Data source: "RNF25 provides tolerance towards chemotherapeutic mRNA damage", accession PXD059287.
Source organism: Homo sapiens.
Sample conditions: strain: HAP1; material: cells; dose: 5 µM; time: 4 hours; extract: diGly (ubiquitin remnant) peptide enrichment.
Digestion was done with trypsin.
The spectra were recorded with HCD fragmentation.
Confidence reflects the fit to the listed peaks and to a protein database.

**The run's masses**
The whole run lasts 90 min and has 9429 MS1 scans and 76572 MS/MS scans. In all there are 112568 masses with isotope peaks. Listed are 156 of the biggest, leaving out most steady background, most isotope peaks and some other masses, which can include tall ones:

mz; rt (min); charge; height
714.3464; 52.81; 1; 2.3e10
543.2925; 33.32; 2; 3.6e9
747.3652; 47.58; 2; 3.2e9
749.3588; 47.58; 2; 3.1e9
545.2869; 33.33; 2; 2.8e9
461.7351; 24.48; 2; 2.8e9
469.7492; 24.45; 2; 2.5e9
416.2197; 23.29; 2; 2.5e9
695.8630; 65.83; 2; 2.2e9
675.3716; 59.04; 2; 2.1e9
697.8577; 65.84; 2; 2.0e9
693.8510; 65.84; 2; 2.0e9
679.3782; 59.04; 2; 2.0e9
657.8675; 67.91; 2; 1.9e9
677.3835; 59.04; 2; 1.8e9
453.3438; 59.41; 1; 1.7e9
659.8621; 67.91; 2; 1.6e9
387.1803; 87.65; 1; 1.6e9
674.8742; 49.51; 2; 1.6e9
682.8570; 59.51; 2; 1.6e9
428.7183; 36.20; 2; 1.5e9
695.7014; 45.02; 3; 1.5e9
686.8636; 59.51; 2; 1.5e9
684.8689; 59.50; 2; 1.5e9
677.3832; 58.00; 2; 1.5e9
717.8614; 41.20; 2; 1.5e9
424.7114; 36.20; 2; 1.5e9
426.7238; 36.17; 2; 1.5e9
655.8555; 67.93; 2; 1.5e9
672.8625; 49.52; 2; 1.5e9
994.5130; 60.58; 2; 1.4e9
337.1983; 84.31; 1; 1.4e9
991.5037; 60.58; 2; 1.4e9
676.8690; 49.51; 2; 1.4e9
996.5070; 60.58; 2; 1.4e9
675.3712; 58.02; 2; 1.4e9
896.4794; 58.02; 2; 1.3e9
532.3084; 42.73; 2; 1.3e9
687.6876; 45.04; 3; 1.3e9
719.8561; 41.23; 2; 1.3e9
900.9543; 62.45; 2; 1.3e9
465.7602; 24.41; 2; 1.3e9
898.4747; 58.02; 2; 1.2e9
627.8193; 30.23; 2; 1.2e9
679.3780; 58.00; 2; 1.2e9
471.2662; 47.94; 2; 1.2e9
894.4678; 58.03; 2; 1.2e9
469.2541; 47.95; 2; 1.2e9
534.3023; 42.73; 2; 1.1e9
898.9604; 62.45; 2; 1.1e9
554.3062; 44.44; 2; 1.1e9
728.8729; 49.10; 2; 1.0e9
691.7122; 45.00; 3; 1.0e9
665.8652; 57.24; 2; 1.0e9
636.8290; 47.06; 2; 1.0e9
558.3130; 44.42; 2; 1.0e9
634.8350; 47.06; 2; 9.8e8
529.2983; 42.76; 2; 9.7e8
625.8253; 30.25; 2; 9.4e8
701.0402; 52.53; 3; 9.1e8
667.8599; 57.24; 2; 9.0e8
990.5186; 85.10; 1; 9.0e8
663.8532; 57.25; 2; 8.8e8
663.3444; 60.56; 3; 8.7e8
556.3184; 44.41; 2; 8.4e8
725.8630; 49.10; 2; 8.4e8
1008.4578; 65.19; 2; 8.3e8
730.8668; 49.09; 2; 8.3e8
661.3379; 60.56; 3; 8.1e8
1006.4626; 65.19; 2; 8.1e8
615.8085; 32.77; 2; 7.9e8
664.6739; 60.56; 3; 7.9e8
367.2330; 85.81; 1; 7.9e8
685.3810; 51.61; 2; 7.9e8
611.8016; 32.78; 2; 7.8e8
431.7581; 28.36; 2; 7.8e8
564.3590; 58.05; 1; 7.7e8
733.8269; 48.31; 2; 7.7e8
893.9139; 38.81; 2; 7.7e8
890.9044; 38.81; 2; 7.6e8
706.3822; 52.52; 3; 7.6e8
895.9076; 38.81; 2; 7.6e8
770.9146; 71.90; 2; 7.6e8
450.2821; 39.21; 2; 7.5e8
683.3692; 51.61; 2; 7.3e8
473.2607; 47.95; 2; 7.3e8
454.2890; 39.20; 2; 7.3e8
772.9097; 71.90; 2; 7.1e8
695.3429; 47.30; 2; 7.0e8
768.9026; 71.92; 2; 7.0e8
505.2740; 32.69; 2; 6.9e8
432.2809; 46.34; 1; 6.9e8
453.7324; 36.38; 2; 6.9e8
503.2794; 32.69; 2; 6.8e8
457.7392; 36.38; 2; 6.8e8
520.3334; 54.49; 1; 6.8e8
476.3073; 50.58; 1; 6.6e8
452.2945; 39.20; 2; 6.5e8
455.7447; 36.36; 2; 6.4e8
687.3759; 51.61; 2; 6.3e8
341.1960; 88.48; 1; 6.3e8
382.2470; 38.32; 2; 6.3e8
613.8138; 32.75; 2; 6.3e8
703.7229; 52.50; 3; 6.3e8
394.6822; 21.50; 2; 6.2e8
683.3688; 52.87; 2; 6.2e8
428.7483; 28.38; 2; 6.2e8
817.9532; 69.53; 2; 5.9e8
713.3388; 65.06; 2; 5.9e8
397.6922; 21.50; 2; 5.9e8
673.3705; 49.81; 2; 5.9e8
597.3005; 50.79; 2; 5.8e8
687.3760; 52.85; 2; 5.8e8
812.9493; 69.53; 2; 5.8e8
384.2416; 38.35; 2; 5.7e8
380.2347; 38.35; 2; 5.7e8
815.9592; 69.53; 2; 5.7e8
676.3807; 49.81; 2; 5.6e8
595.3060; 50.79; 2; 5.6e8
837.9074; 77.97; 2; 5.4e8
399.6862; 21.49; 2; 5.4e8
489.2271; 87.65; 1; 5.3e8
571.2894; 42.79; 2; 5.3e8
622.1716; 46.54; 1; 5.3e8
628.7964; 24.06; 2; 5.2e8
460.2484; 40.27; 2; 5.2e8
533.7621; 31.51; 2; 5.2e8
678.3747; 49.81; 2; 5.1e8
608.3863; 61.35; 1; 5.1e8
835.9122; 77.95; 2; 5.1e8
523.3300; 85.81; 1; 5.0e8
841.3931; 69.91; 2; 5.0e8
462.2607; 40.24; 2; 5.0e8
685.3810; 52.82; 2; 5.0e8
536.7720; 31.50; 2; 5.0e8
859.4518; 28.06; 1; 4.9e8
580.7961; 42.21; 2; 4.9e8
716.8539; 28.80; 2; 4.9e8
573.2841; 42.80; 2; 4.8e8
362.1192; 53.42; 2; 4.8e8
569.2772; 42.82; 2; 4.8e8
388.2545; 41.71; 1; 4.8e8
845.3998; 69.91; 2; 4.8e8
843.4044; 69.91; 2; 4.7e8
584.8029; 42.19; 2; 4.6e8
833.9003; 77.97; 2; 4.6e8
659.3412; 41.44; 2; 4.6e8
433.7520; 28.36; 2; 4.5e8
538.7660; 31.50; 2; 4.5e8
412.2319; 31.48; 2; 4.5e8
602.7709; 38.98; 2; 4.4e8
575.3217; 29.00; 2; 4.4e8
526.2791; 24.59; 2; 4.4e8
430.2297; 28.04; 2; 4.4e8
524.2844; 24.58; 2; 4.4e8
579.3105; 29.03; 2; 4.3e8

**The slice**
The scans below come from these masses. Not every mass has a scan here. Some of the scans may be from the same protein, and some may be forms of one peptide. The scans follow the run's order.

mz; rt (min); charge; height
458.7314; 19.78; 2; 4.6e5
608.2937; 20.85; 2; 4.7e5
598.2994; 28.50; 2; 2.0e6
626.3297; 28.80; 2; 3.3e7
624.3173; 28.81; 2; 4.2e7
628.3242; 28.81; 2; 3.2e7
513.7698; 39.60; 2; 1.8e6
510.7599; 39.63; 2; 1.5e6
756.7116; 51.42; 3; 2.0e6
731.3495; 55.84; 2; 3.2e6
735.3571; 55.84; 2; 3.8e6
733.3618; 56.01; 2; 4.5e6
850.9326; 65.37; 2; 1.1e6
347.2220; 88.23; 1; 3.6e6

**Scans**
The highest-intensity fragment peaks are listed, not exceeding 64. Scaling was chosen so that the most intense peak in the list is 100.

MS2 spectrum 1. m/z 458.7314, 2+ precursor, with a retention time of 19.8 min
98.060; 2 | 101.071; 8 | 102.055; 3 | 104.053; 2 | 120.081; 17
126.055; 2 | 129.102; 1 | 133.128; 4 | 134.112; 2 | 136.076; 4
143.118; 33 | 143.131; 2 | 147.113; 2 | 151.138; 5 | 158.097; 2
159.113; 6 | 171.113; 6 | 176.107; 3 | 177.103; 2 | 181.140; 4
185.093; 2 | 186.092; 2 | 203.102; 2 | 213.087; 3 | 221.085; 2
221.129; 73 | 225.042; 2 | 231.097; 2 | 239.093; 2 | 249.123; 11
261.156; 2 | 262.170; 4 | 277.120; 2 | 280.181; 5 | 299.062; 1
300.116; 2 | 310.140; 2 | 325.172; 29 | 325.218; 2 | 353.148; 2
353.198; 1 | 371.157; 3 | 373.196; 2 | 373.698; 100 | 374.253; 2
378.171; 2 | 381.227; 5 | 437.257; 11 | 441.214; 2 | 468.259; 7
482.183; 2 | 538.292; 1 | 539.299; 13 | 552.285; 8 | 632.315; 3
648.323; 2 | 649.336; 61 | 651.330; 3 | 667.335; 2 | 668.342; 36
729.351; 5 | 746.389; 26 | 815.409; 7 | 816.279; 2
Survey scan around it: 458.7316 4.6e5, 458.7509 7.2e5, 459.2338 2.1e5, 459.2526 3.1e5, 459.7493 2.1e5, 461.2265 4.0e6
Annotation: 151.138 is y1; 280.181 is y2; 381.227 is y3; 468.259 is y4; 539.299 is y5; 668.342 is y6; 815.409 is y7; 249.123 is b2; 378.171 is b3; 133.128 is y1-H2O; 134.112 is y1-NH3; 262.170 is y2-H2O; 221.129 is a2; 102.055 is imm E; 120.081 is imm F
Candidate: TFEASTEK(+4.03) (99%)
Protein: Syntaxin-binding protein 4 (STXBP4, Q6ZWJ1)

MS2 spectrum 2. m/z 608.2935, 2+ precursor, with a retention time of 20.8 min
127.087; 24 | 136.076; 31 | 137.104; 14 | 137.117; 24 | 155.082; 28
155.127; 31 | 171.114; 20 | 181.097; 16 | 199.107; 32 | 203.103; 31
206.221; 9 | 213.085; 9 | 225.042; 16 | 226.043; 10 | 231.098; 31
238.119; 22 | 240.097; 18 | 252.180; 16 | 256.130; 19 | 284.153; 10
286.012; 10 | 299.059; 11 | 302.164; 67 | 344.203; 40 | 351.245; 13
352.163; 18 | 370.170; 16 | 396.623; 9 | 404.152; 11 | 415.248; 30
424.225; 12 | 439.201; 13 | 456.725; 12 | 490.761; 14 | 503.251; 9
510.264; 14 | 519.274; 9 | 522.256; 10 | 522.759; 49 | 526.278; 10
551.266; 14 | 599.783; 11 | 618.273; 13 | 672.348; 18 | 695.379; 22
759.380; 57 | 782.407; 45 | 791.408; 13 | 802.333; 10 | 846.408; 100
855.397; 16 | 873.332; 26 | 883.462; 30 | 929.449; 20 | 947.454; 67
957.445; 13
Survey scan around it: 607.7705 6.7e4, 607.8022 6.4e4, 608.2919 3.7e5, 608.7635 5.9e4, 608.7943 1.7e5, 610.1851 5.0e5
Annotation: 155.127 is y1; 302.164 is y2; 415.248 is y3; 672.348 is y5; 759.380 is y6; 846.408 is y7; 947.454 is y8; 522.759 is y9^2; 551.266 is y10^2; 370.170 is b5; 137.117 is y1-H2O; 284.153 is y2-H2O; 526.278 is y4-NH3; 695.379 is y6-CH4SO; 883.462 is y8-CH4SO; 929.449 is y8-H2O; 490.761 is y9-CH4SO^2; 519.274 is y10-CH4SO^2; 352.163 is b5-H2O; 439.201 is b6-H2O; 599.783 is parent-NH3^2; 127.087 is int. GP-CO; 155.082 is int. GP; 171.114 is int. PT-CO; 181.097 is int. PT-H2O; 199.107 is int. PT; 238.119 is int. GPT-H2O; 256.130 is int. GPT
Candidate: GGGPTSSEQIM(+15.99)K(+8.01) (99%)
Protein: Apoptosis regulator BAX (BAX, Q07812)

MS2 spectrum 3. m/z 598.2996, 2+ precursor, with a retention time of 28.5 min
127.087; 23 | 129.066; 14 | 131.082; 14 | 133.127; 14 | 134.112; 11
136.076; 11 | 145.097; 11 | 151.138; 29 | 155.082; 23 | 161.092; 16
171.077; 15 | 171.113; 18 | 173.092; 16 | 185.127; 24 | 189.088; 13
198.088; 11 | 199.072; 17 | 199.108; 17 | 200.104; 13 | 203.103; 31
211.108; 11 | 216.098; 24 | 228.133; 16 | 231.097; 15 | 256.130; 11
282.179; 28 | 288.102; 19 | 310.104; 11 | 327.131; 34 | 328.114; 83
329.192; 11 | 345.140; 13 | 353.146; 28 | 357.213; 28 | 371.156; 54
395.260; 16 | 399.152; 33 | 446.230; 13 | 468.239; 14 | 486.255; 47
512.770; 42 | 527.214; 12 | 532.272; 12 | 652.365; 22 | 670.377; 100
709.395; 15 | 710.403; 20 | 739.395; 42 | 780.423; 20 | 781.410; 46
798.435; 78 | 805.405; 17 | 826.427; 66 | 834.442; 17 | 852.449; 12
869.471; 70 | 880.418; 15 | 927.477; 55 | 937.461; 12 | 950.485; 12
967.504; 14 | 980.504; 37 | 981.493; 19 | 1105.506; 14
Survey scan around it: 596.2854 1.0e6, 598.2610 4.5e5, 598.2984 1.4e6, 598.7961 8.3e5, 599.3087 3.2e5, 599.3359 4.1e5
Relative to scan 2, this peptide measures about 19.99 Da lighter. Moved by the same mass: scan 2's y2 to 282.179, y3 to 395.260, y5 to 652.365, y6 to 739.395, y7 to 826.427.
Annotation: 151.138 is y1; 282.179 is y2; 395.260 is y3; 652.365 is y5; 739.395 is y6; 826.427 is y7; 927.477 is y8; 512.770 is y9^2; 133.127 is y1-H2O; 134.112 is y1-NH3; 532.272 is y10-H2O^2
Candidate: GGGPTSSEQIMK(+4.03) (99%)
Protein: Apoptosis regulator BAX (BAX, Q07812)

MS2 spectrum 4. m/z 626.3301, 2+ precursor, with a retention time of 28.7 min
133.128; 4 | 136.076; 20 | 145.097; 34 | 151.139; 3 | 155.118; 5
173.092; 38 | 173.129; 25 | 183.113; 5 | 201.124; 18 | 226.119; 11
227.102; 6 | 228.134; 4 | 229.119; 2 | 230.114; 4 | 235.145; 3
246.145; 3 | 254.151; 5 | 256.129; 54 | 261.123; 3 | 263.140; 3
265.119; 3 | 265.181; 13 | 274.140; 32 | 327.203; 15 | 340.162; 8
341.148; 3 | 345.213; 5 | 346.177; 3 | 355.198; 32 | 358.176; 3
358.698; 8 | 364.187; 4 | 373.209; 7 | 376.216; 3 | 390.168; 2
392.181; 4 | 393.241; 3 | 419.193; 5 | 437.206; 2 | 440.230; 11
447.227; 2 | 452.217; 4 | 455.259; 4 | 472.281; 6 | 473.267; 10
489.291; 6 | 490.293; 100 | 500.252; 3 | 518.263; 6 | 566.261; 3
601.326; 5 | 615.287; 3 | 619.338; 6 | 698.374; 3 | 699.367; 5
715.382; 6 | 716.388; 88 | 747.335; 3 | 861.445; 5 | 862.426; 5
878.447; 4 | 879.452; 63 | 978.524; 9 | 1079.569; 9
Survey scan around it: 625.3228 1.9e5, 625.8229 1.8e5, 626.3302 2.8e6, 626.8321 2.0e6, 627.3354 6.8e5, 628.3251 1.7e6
Annotation: 151.139 is y1; 265.181 is y2; 393.241 is y3; 490.293 is y4; 619.338 is y5; 716.388 is y6; 358.698 is y6^2; 879.452 is y7; 440.230 is y7^2; 978.524 is y8; 1079.569 is y9; 173.092 is b2; 274.140 is b3; 373.209 is b4; 133.128 is y1-H2O; 376.216 is y3-NH3; 472.281 is y4-H2O; 473.267 is y4-NH3; 601.326 is y5-H2O; 698.374 is y6-H2O; 699.367 is y6-NH3; 861.445 is y7-H2O; 862.426 is y7-NH3; 256.129 is b3-H2O; 355.198 is b4-H2O; 518.263 is b5-H2O; 145.097 is a2; 246.145 is a3; 345.213 is a4; 173.129 is int. TV-CO; 183.113 is int. TV-H2O; 201.124 is int. TV; 226.119 is int. PQ; 227.102 is int. PE; 235.145 is int. VY-CO; 261.123 is int. YP; 263.140 is int. VY; 340.162 is int. PQN; 346.177 is int. TVY-H2O; 364.187 is int. TVY; 390.168 is int. YPE; 452.217 is int. PEPQ; 566.261 is int. PEPQN; 136.076 is imm Y
Candidate: TATVYPEPQNK(+4.03) (99%)
Protein: NADP-dependent malic enzyme (ME1, P48163)

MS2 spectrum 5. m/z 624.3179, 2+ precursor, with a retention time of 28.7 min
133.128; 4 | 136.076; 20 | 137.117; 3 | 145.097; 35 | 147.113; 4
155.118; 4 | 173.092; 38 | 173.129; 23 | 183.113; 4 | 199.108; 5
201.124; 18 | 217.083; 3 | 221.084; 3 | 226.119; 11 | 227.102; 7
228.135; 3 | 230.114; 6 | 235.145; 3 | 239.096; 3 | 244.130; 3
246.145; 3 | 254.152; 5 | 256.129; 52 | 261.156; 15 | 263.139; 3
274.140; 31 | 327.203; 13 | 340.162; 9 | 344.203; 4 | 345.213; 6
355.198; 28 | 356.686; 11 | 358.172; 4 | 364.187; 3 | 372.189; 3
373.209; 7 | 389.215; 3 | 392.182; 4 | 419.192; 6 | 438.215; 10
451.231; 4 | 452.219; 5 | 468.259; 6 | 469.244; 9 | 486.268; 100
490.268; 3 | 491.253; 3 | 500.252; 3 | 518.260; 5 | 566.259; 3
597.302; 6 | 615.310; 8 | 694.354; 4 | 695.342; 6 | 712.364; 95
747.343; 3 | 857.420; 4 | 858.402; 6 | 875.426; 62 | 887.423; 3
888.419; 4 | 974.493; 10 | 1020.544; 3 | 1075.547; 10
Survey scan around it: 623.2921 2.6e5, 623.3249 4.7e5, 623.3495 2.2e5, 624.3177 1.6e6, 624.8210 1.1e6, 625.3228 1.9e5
Compared with scan 4, this peptide measures about 4.02 Da lighter. The peaks in common include that scan's b2, b3 and b4. Moved by the same mass: scan 4's y1 to 147.113, y2 to 261.156, y3 to 389.215, y4 to 486.268, y5 to 615.310.
Annotation: 147.113 is y1; 261.156 is y2; 389.215 is y3; 486.268 is y4; 615.310 is y5; 712.364 is y6; 356.686 is y6^2; 875.426 is y7; 438.215 is y7^2; 974.493 is y8; 1075.547 is y9; 173.092 is b2; 274.140 is b3; 373.209 is b4; 244.130 is y2-NH3; 372.189 is y3-NH3; 468.259 is y4-H2O; 469.244 is y4-NH3; 597.302 is y5-H2O; 694.354 is y6-H2O; 695.342 is y6-NH3; 857.420 is y7-H2O; 858.402 is y7-NH3; 256.129 is b3-H2O; 355.198 is b4-H2O; 518.260 is b5-H2O; 145.097 is a2; 246.145 is a3; 345.213 is a4; 173.129 is int. TV-CO; 183.113 is int. TV-H2O; 199.108 is int. PE-CO; 201.124 is int. TV; 226.119 is int. PQ; 227.102 is int. PE; 235.145 is int. VY-CO; 263.139 is int. VY; 340.162 is int. PQN; 364.187 is int. TVY; 566.259 is int. PEPQN; 136.076 is imm Y
Candidate: TATVYPEPQNK (99%)
Protein: NADP-dependent malic enzyme (ME1, P48163)

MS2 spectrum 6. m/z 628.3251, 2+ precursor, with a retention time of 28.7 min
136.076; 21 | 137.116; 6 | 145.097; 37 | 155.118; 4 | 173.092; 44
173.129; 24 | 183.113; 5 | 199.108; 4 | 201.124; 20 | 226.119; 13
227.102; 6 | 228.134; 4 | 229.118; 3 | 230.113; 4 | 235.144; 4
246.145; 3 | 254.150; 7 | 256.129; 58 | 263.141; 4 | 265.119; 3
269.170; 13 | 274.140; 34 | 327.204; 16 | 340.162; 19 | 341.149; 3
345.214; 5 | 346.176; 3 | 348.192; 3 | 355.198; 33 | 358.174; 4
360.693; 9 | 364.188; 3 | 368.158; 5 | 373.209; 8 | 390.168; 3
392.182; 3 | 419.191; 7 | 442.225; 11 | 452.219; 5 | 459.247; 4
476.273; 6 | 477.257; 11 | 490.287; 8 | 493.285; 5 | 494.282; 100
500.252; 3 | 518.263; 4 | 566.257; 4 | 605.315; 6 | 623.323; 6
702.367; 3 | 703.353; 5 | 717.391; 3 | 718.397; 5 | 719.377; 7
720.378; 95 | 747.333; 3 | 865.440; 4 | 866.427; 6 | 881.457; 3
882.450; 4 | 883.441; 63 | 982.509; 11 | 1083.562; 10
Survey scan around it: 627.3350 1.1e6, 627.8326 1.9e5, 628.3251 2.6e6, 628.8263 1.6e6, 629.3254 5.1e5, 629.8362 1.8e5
Compared with scan 5, this peptide measures about 8.01 Da heavier. Shared peaks include scan 5's b2, b3 and b4. Shifted by that mass, divided by the ion's charge: that scan's y2 to 269.170, y4 to 494.282, y5 to 623.323, y6 to 720.378, y6^2 to 360.693.
Annotation: 269.170 is y2; 494.282 is y4; 623.323 is y5; 720.378 is y6; 360.693 is y6^2; 883.441 is y7; 442.225 is y7^2; 982.509 is y8; 1083.562 is y9; 173.092 is b2; 274.140 is b3; 373.209 is b4; 137.116 is y1-H2O; 476.273 is y4-H2O; 477.257 is y4-NH3; 605.315 is y5-H2O; 702.367 is y6-H2O; 703.353 is y6-NH3; 256.129 is b3-H2O; 355.198 is b4-H2O; 518.263 is b5-H2O; 145.097 is a2; 246.145 is a3; 345.214 is a4; 173.129 is int. TV-CO; 183.113 is int. TV-H2O; 199.108 is int. PE-CO; 201.124 is int. TV; 226.119 is int. PQ; 227.102 is int. PE; 235.144 is int. VY-CO; 263.141 is int. VY; 340.162 is int. PQN; 346.176 is int. TVY-H2O; 364.188 is int. TVY; 390.168 is int. YPE; 566.257 is int. PEPQN; 136.076 is imm Y
Candidate: TATVYPEPQNK(+8.01) (99%)
Protein: NADP-dependent malic enzyme (ME1, P48163)

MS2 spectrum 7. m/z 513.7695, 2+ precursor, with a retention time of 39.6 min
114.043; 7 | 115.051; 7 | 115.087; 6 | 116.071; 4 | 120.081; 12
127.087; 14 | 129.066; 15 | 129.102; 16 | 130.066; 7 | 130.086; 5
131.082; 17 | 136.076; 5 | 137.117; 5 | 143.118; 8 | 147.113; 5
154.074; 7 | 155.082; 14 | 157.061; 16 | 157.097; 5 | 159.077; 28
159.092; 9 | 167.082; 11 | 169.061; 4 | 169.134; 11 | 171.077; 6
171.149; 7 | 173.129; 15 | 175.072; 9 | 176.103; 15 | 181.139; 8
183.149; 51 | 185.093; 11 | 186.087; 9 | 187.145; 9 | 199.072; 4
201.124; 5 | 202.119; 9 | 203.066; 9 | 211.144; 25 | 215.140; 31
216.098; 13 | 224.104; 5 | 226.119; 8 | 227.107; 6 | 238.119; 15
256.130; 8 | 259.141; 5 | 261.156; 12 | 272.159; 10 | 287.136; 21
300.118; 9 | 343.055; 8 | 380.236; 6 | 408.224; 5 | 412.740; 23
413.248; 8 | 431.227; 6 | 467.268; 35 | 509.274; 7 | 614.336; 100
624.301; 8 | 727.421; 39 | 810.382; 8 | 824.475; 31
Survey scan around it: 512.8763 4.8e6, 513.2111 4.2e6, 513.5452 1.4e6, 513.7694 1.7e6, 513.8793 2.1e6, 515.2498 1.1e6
Annotation: 181.139 is y1; 380.236 is y3; 467.268 is y4; 614.336 is y5; 727.421 is y6; 824.475 is y7; 412.740 is y7^2; 203.066 is b2; 300.118 is b3; 175.072 is a2; 287.136 is int. SAQ; 120.081 is imm F
Candidate: SDPLFSAQR(+6.02) (99%)
Protein: Set1/Ash2 histone methyltransferase complex subunit ASH2 (ASH2L, Q9UBL3)

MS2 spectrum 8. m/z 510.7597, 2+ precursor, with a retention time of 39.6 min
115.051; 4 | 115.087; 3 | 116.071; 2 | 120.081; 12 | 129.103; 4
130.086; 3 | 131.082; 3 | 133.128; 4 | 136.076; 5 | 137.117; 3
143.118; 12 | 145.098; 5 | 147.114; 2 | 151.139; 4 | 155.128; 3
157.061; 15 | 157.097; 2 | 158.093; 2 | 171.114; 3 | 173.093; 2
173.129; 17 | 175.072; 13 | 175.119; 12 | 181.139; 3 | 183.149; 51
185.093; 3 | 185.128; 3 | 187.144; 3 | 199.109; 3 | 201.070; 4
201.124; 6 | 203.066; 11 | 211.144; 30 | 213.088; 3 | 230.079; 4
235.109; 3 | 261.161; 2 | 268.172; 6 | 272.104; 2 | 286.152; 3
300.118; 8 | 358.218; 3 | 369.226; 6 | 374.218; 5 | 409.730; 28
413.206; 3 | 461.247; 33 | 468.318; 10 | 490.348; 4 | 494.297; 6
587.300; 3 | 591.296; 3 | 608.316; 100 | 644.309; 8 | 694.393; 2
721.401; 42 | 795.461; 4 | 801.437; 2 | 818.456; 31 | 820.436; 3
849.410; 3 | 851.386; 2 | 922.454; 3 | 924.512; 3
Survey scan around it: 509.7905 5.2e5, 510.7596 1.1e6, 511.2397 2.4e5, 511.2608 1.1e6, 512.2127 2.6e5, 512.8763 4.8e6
Compared with scan 7, the neutral mass is about 6.02 Da lighter. Shared peaks include that scan's b2 and b3. Shifted by that mass: that scan's y1 to 175.119, y3 to 374.218, y4 to 461.247, y5 to 608.316, y6 to 721.401.
Annotation: 175.119 is y1; 374.218 is y3; 461.247 is y4; 608.316 is y5; 721.401 is y6; 818.456 is y7; 409.730 is y7^2; 203.066 is b2; 300.118 is b3; 413.206 is b4; 158.093 is y1-NH3; 286.152 is y2-NH3; 175.072 is a2; 183.149 is int. PL-CO; 185.093 is int. DP-CO; 211.144 is int. PL; 213.088 is int. DP; 235.109 is int. FS; 261.161 is int. LF; 120.081 is imm F
Candidate: SDPLFSAQR (99%)
Protein: Set1/Ash2 histone methyltransferase complex subunit ASH2 (ASH2L, Q9UBL3)

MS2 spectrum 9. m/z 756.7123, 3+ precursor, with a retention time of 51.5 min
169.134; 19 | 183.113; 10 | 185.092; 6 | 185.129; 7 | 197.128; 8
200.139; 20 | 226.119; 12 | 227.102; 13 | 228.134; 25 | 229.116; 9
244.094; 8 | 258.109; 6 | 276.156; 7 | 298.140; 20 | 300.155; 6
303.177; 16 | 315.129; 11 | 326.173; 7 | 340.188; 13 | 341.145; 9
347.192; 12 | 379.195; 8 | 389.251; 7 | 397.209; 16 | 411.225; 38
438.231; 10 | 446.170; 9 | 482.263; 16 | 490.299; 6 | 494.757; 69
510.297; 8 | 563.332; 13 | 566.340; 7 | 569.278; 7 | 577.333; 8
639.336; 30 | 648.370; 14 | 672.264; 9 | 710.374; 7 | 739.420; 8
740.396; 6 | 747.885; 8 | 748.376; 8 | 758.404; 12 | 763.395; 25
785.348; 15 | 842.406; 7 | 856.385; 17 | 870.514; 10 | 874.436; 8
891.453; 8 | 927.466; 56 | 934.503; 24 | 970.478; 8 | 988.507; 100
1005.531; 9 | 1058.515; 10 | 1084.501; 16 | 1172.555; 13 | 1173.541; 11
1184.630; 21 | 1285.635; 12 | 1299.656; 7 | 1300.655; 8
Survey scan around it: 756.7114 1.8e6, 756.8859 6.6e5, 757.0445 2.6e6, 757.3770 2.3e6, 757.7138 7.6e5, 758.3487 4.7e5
Annotation: 389.251 is y2; 490.299 is y3; 577.333 is y4; 648.370 is y5; 763.395 is y6; 891.453 is y7; 988.507 is y8; 494.757 is y8^2; 1184.630 is y10; 1299.656 is y11; 446.170 is b5; 672.264 is b7; 785.348 is b8; 856.385 is b9; 1084.501 is b11; 244.094 is int. GGE; 258.109 is int. GEA; 298.140 is int. EAP; 300.155 is int. ALD; 315.129 is int. QDA; 326.173 is int. LDP; 340.188 is int. PEL; 341.145 is int. PQD; 397.209 is int. ALDP; 411.225 is int. APEL; 639.336 is int. PELALD; 1300.655 is y11+i
Candidate: MGGEAPELALDPVPQDASTK(+114.04)K (95%)
Protein: Apoptosis regulator BAX (BAX, Q07812)

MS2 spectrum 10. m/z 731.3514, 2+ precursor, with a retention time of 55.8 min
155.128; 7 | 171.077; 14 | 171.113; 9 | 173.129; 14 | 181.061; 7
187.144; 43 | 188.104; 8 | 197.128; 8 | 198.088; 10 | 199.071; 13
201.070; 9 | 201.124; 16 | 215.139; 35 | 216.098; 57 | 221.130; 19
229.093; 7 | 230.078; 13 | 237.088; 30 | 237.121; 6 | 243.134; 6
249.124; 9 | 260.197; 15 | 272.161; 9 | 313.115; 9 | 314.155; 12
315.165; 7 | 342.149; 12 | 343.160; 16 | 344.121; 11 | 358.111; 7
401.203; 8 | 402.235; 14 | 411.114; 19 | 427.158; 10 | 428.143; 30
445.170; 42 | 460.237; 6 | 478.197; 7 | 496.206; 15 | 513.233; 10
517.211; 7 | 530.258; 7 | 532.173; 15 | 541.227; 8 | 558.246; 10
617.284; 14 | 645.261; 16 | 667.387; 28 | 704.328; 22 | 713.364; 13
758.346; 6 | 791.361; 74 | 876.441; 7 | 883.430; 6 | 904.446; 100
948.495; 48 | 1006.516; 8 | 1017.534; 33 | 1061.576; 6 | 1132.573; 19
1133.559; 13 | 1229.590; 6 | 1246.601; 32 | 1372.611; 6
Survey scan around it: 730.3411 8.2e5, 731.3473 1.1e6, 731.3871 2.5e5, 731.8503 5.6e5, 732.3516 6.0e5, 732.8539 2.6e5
Annotation: 260.197 is y2; 704.328 is y5; 791.361 is y6; 904.446 is y7; 1017.534 is y8; 1246.601 is y10; 216.098 is b2; 445.170 is b4; 198.088 is b2-H2O; 199.071 is b2-NH3; 313.115 is b3-NH3; 427.158 is b4-H2O; 428.143 is b4-NH3; 541.227 is b5-NH3; 188.104 is a2; 173.129 is int. LS-CO; 201.124 is int. LS; 215.139 is int. EI-CO; 229.093 is int. NN; 230.078 is int. ND; 243.134 is int. EI; 343.160 is int. NDI; 344.121 is int. NND; 532.173 is int. SSC[+125.0477]E
Candidate: TNNDILSSC[+125.0477]EIK (90%)
Protein: Syntaxin-binding protein 4 (STXBP4, Q6ZWJ1)

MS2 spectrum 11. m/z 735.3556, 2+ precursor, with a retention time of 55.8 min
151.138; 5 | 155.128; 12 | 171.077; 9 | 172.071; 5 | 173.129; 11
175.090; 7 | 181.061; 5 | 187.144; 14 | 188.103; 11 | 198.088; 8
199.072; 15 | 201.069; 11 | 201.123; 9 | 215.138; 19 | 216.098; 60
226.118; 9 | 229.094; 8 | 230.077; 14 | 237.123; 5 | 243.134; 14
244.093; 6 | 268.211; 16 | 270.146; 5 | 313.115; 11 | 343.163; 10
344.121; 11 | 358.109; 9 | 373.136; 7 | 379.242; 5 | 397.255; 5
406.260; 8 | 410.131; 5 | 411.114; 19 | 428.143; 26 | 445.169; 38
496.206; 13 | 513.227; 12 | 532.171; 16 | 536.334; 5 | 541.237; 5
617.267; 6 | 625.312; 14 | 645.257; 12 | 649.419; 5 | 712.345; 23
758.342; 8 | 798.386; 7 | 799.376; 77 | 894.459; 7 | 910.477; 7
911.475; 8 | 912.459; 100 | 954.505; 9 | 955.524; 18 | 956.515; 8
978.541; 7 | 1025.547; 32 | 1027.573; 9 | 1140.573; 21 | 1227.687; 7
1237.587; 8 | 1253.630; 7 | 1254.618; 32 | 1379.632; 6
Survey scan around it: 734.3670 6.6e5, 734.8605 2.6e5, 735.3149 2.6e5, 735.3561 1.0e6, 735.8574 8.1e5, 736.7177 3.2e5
Compared with scan 10, the neutral mass is about 8.01 Da heavier. The peaks in common include scan 10's b2 and b4. Shifted by that mass: that scan's y2 to 268.211, y5 to 712.345, y6 to 799.376, y7 to 912.459, y8 to 1025.547.
Annotation: 155.128 is y1; 268.211 is y2; 397.255 is y3; 625.312 is y4; 712.345 is y5; 799.376 is y6; 912.459 is y7; 1025.547 is y8; 1140.573 is y9; 1254.618 is y10; 216.098 is b2; 445.169 is b4; 379.242 is y3-H2O; 894.459 is y7-H2O; 1237.587 is y10-NH3; 198.088 is b2-H2O; 199.072 is b2-NH3; 313.115 is b3-NH3; 428.143 is b4-NH3; 188.103 is a2; 173.129 is int. LS-CO; 201.123 is int. LS; 215.138 is int. EI-CO; 229.094 is int. NN; 230.077 is int. ND; 243.134 is int. EI; 343.163 is int. NDI; 344.121 is int. NND; 358.109 is int. C[+125.0477]E; 532.171 is int. SSC[+125.0477]E
Candidate: TNNDILSSC[+125.0477]EIK[+8.0142] (90%)
Protein: Syntaxin-binding protein 4 (STXBP4, Q6ZWJ1)

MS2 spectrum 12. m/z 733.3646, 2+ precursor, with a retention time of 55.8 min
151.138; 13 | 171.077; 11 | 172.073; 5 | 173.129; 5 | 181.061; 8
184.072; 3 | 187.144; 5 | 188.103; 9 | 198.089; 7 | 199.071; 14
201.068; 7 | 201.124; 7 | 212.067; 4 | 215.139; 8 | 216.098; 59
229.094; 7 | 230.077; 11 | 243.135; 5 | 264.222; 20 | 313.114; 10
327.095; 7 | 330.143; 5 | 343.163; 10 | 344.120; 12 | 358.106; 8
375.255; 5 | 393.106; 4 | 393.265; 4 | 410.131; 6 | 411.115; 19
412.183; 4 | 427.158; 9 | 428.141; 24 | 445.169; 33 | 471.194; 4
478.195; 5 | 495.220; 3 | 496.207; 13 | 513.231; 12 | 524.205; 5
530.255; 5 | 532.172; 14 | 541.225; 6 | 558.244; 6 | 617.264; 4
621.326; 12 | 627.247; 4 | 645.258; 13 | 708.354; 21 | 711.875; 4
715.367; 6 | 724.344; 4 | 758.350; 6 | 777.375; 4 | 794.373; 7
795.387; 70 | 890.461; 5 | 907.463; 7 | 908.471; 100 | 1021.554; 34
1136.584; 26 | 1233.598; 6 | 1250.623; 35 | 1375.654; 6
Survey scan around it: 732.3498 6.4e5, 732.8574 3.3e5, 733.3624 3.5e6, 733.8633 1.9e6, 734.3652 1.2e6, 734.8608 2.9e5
Relative to scan 10, this peptide measures about 4.03 Da heavier. Shared peaks include that scan's b2 and b4. Shifted by that mass: scan 10's y2 to 264.222, y5 to 708.354, y6 to 795.387, y7 to 908.471, y8 to 1021.554.
Annotation: 151.138 is y1; 264.222 is y2; 393.265 is y3; 621.326 is y4; 708.354 is y5; 795.387 is y6; 908.471 is y7; 1021.554 is y8; 1136.584 is y9; 1250.623 is y10; 216.098 is b2; 330.143 is b3; 445.169 is b4; 375.255 is y3-H2O; 777.375 is y6-H2O; 890.461 is y7-H2O; 1233.598 is y10-NH3; 198.089 is b2-H2O; 199.071 is b2-NH3; 313.114 is b3-NH3; 427.158 is b4-H2O; 428.141 is b4-NH3; 541.225 is b5-NH3; 188.103 is a2; 173.129 is int. LS-CO; 201.124 is int. LS; 215.139 is int. EI-CO; 229.094 is int. NN; 230.077 is int. ND; 243.135 is int. EI; 343.163 is int. NDI; 344.120 is int. NND; 358.106 is int. C[+125.0477]E; 471.194 is int. C[+125.0477]EI; 532.172 is int. SSC[+125.0477]E
Candidate: TNNDILSSC[+125.0477]EIK[+4.0251] (90%)
Protein: Syntaxin-binding protein 4 (STXBP4, Q6ZWJ1)

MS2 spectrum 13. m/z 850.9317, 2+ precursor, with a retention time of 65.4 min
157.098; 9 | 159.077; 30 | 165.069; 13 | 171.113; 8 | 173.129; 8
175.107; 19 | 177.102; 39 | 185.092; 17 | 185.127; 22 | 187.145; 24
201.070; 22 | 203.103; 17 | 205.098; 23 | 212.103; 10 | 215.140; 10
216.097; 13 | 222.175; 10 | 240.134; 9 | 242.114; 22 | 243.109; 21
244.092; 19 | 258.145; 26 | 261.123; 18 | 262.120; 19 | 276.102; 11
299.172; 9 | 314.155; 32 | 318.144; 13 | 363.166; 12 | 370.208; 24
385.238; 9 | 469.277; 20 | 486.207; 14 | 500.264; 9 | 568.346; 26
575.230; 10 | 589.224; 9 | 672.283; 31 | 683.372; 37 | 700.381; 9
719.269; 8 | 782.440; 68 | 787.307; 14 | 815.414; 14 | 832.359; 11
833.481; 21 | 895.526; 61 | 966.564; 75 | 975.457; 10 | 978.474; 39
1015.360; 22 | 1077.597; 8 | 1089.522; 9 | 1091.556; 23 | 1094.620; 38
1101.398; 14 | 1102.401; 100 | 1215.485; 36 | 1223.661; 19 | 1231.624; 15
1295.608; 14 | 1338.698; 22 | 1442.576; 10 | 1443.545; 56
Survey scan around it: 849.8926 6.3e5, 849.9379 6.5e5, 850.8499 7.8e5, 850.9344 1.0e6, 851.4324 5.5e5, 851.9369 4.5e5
Annotation: 185.127 is y1; 299.172 is y2; 370.208 is y3; 469.277 is y4; 568.346 is y5; 683.372 is y6; 782.440 is y7; 895.526 is y8; 966.564 is y9; 1094.620 is y10; 1223.661 is y11; 1338.698 is y12; 205.098 is b2; 262.120 is b3; 363.166 is b4; 1077.597 is y10-NH3; 589.224 is b6-H2O; 177.102 is a2
Candidate: GFGTDEQAIVDVVANR(+10.01) (99%)
Protein: Annexin A7 (ANXA7, P20073)

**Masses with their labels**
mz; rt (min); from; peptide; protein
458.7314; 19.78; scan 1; TFEASTEK(+4.03); STXBP4
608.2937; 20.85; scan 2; GGGPTSSEQIM(+15.99)K(+8.01); BAX
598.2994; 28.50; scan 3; GGGPTSSEQIMK(+4.03); BAX
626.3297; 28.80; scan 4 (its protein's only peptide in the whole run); TATVYPEPQNK(+4.03); ME1 (rests on one peptide)
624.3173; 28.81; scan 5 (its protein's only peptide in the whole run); TATVYPEPQNK; ME1 (rests on one peptide)
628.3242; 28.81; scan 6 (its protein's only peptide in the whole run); TATVYPEPQNK(+8.01); ME1 (rests on one peptide)
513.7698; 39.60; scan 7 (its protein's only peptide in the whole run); SDPLFSAQR(+6.02); ASH2L (rests on one peptide)
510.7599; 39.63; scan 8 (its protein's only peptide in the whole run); SDPLFSAQR; ASH2L (rests on one peptide)
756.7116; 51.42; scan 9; MGGEAPELALDPVPQDASTK(+114.04)K; BAX
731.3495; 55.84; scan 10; TNNDILSSC[+125.0477]EIK; STXBP4
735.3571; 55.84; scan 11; TNNDILSSC[+125.0477]EIK[+8.0142]; STXBP4
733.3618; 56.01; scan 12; TNNDILSSC[+125.0477]EIK[+4.0251]; STXBP4
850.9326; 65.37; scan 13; GFGTDEQAIVDVVANR(+10.01); ANXA7
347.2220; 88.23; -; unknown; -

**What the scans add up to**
- Scans 1, 10, 11 and 12: 2 peptides of Syntaxin-binding protein 4 (STXBP4, Q6ZWJ1). These scans cover residues 157-168 and 422-429 of its 553 residues.
- Scans 2, 3 and 9: 2 peptides of Apoptosis regulator BAX (BAX, Q07812). These scans cover residues 10-21 and 38-58 of its 192 residues.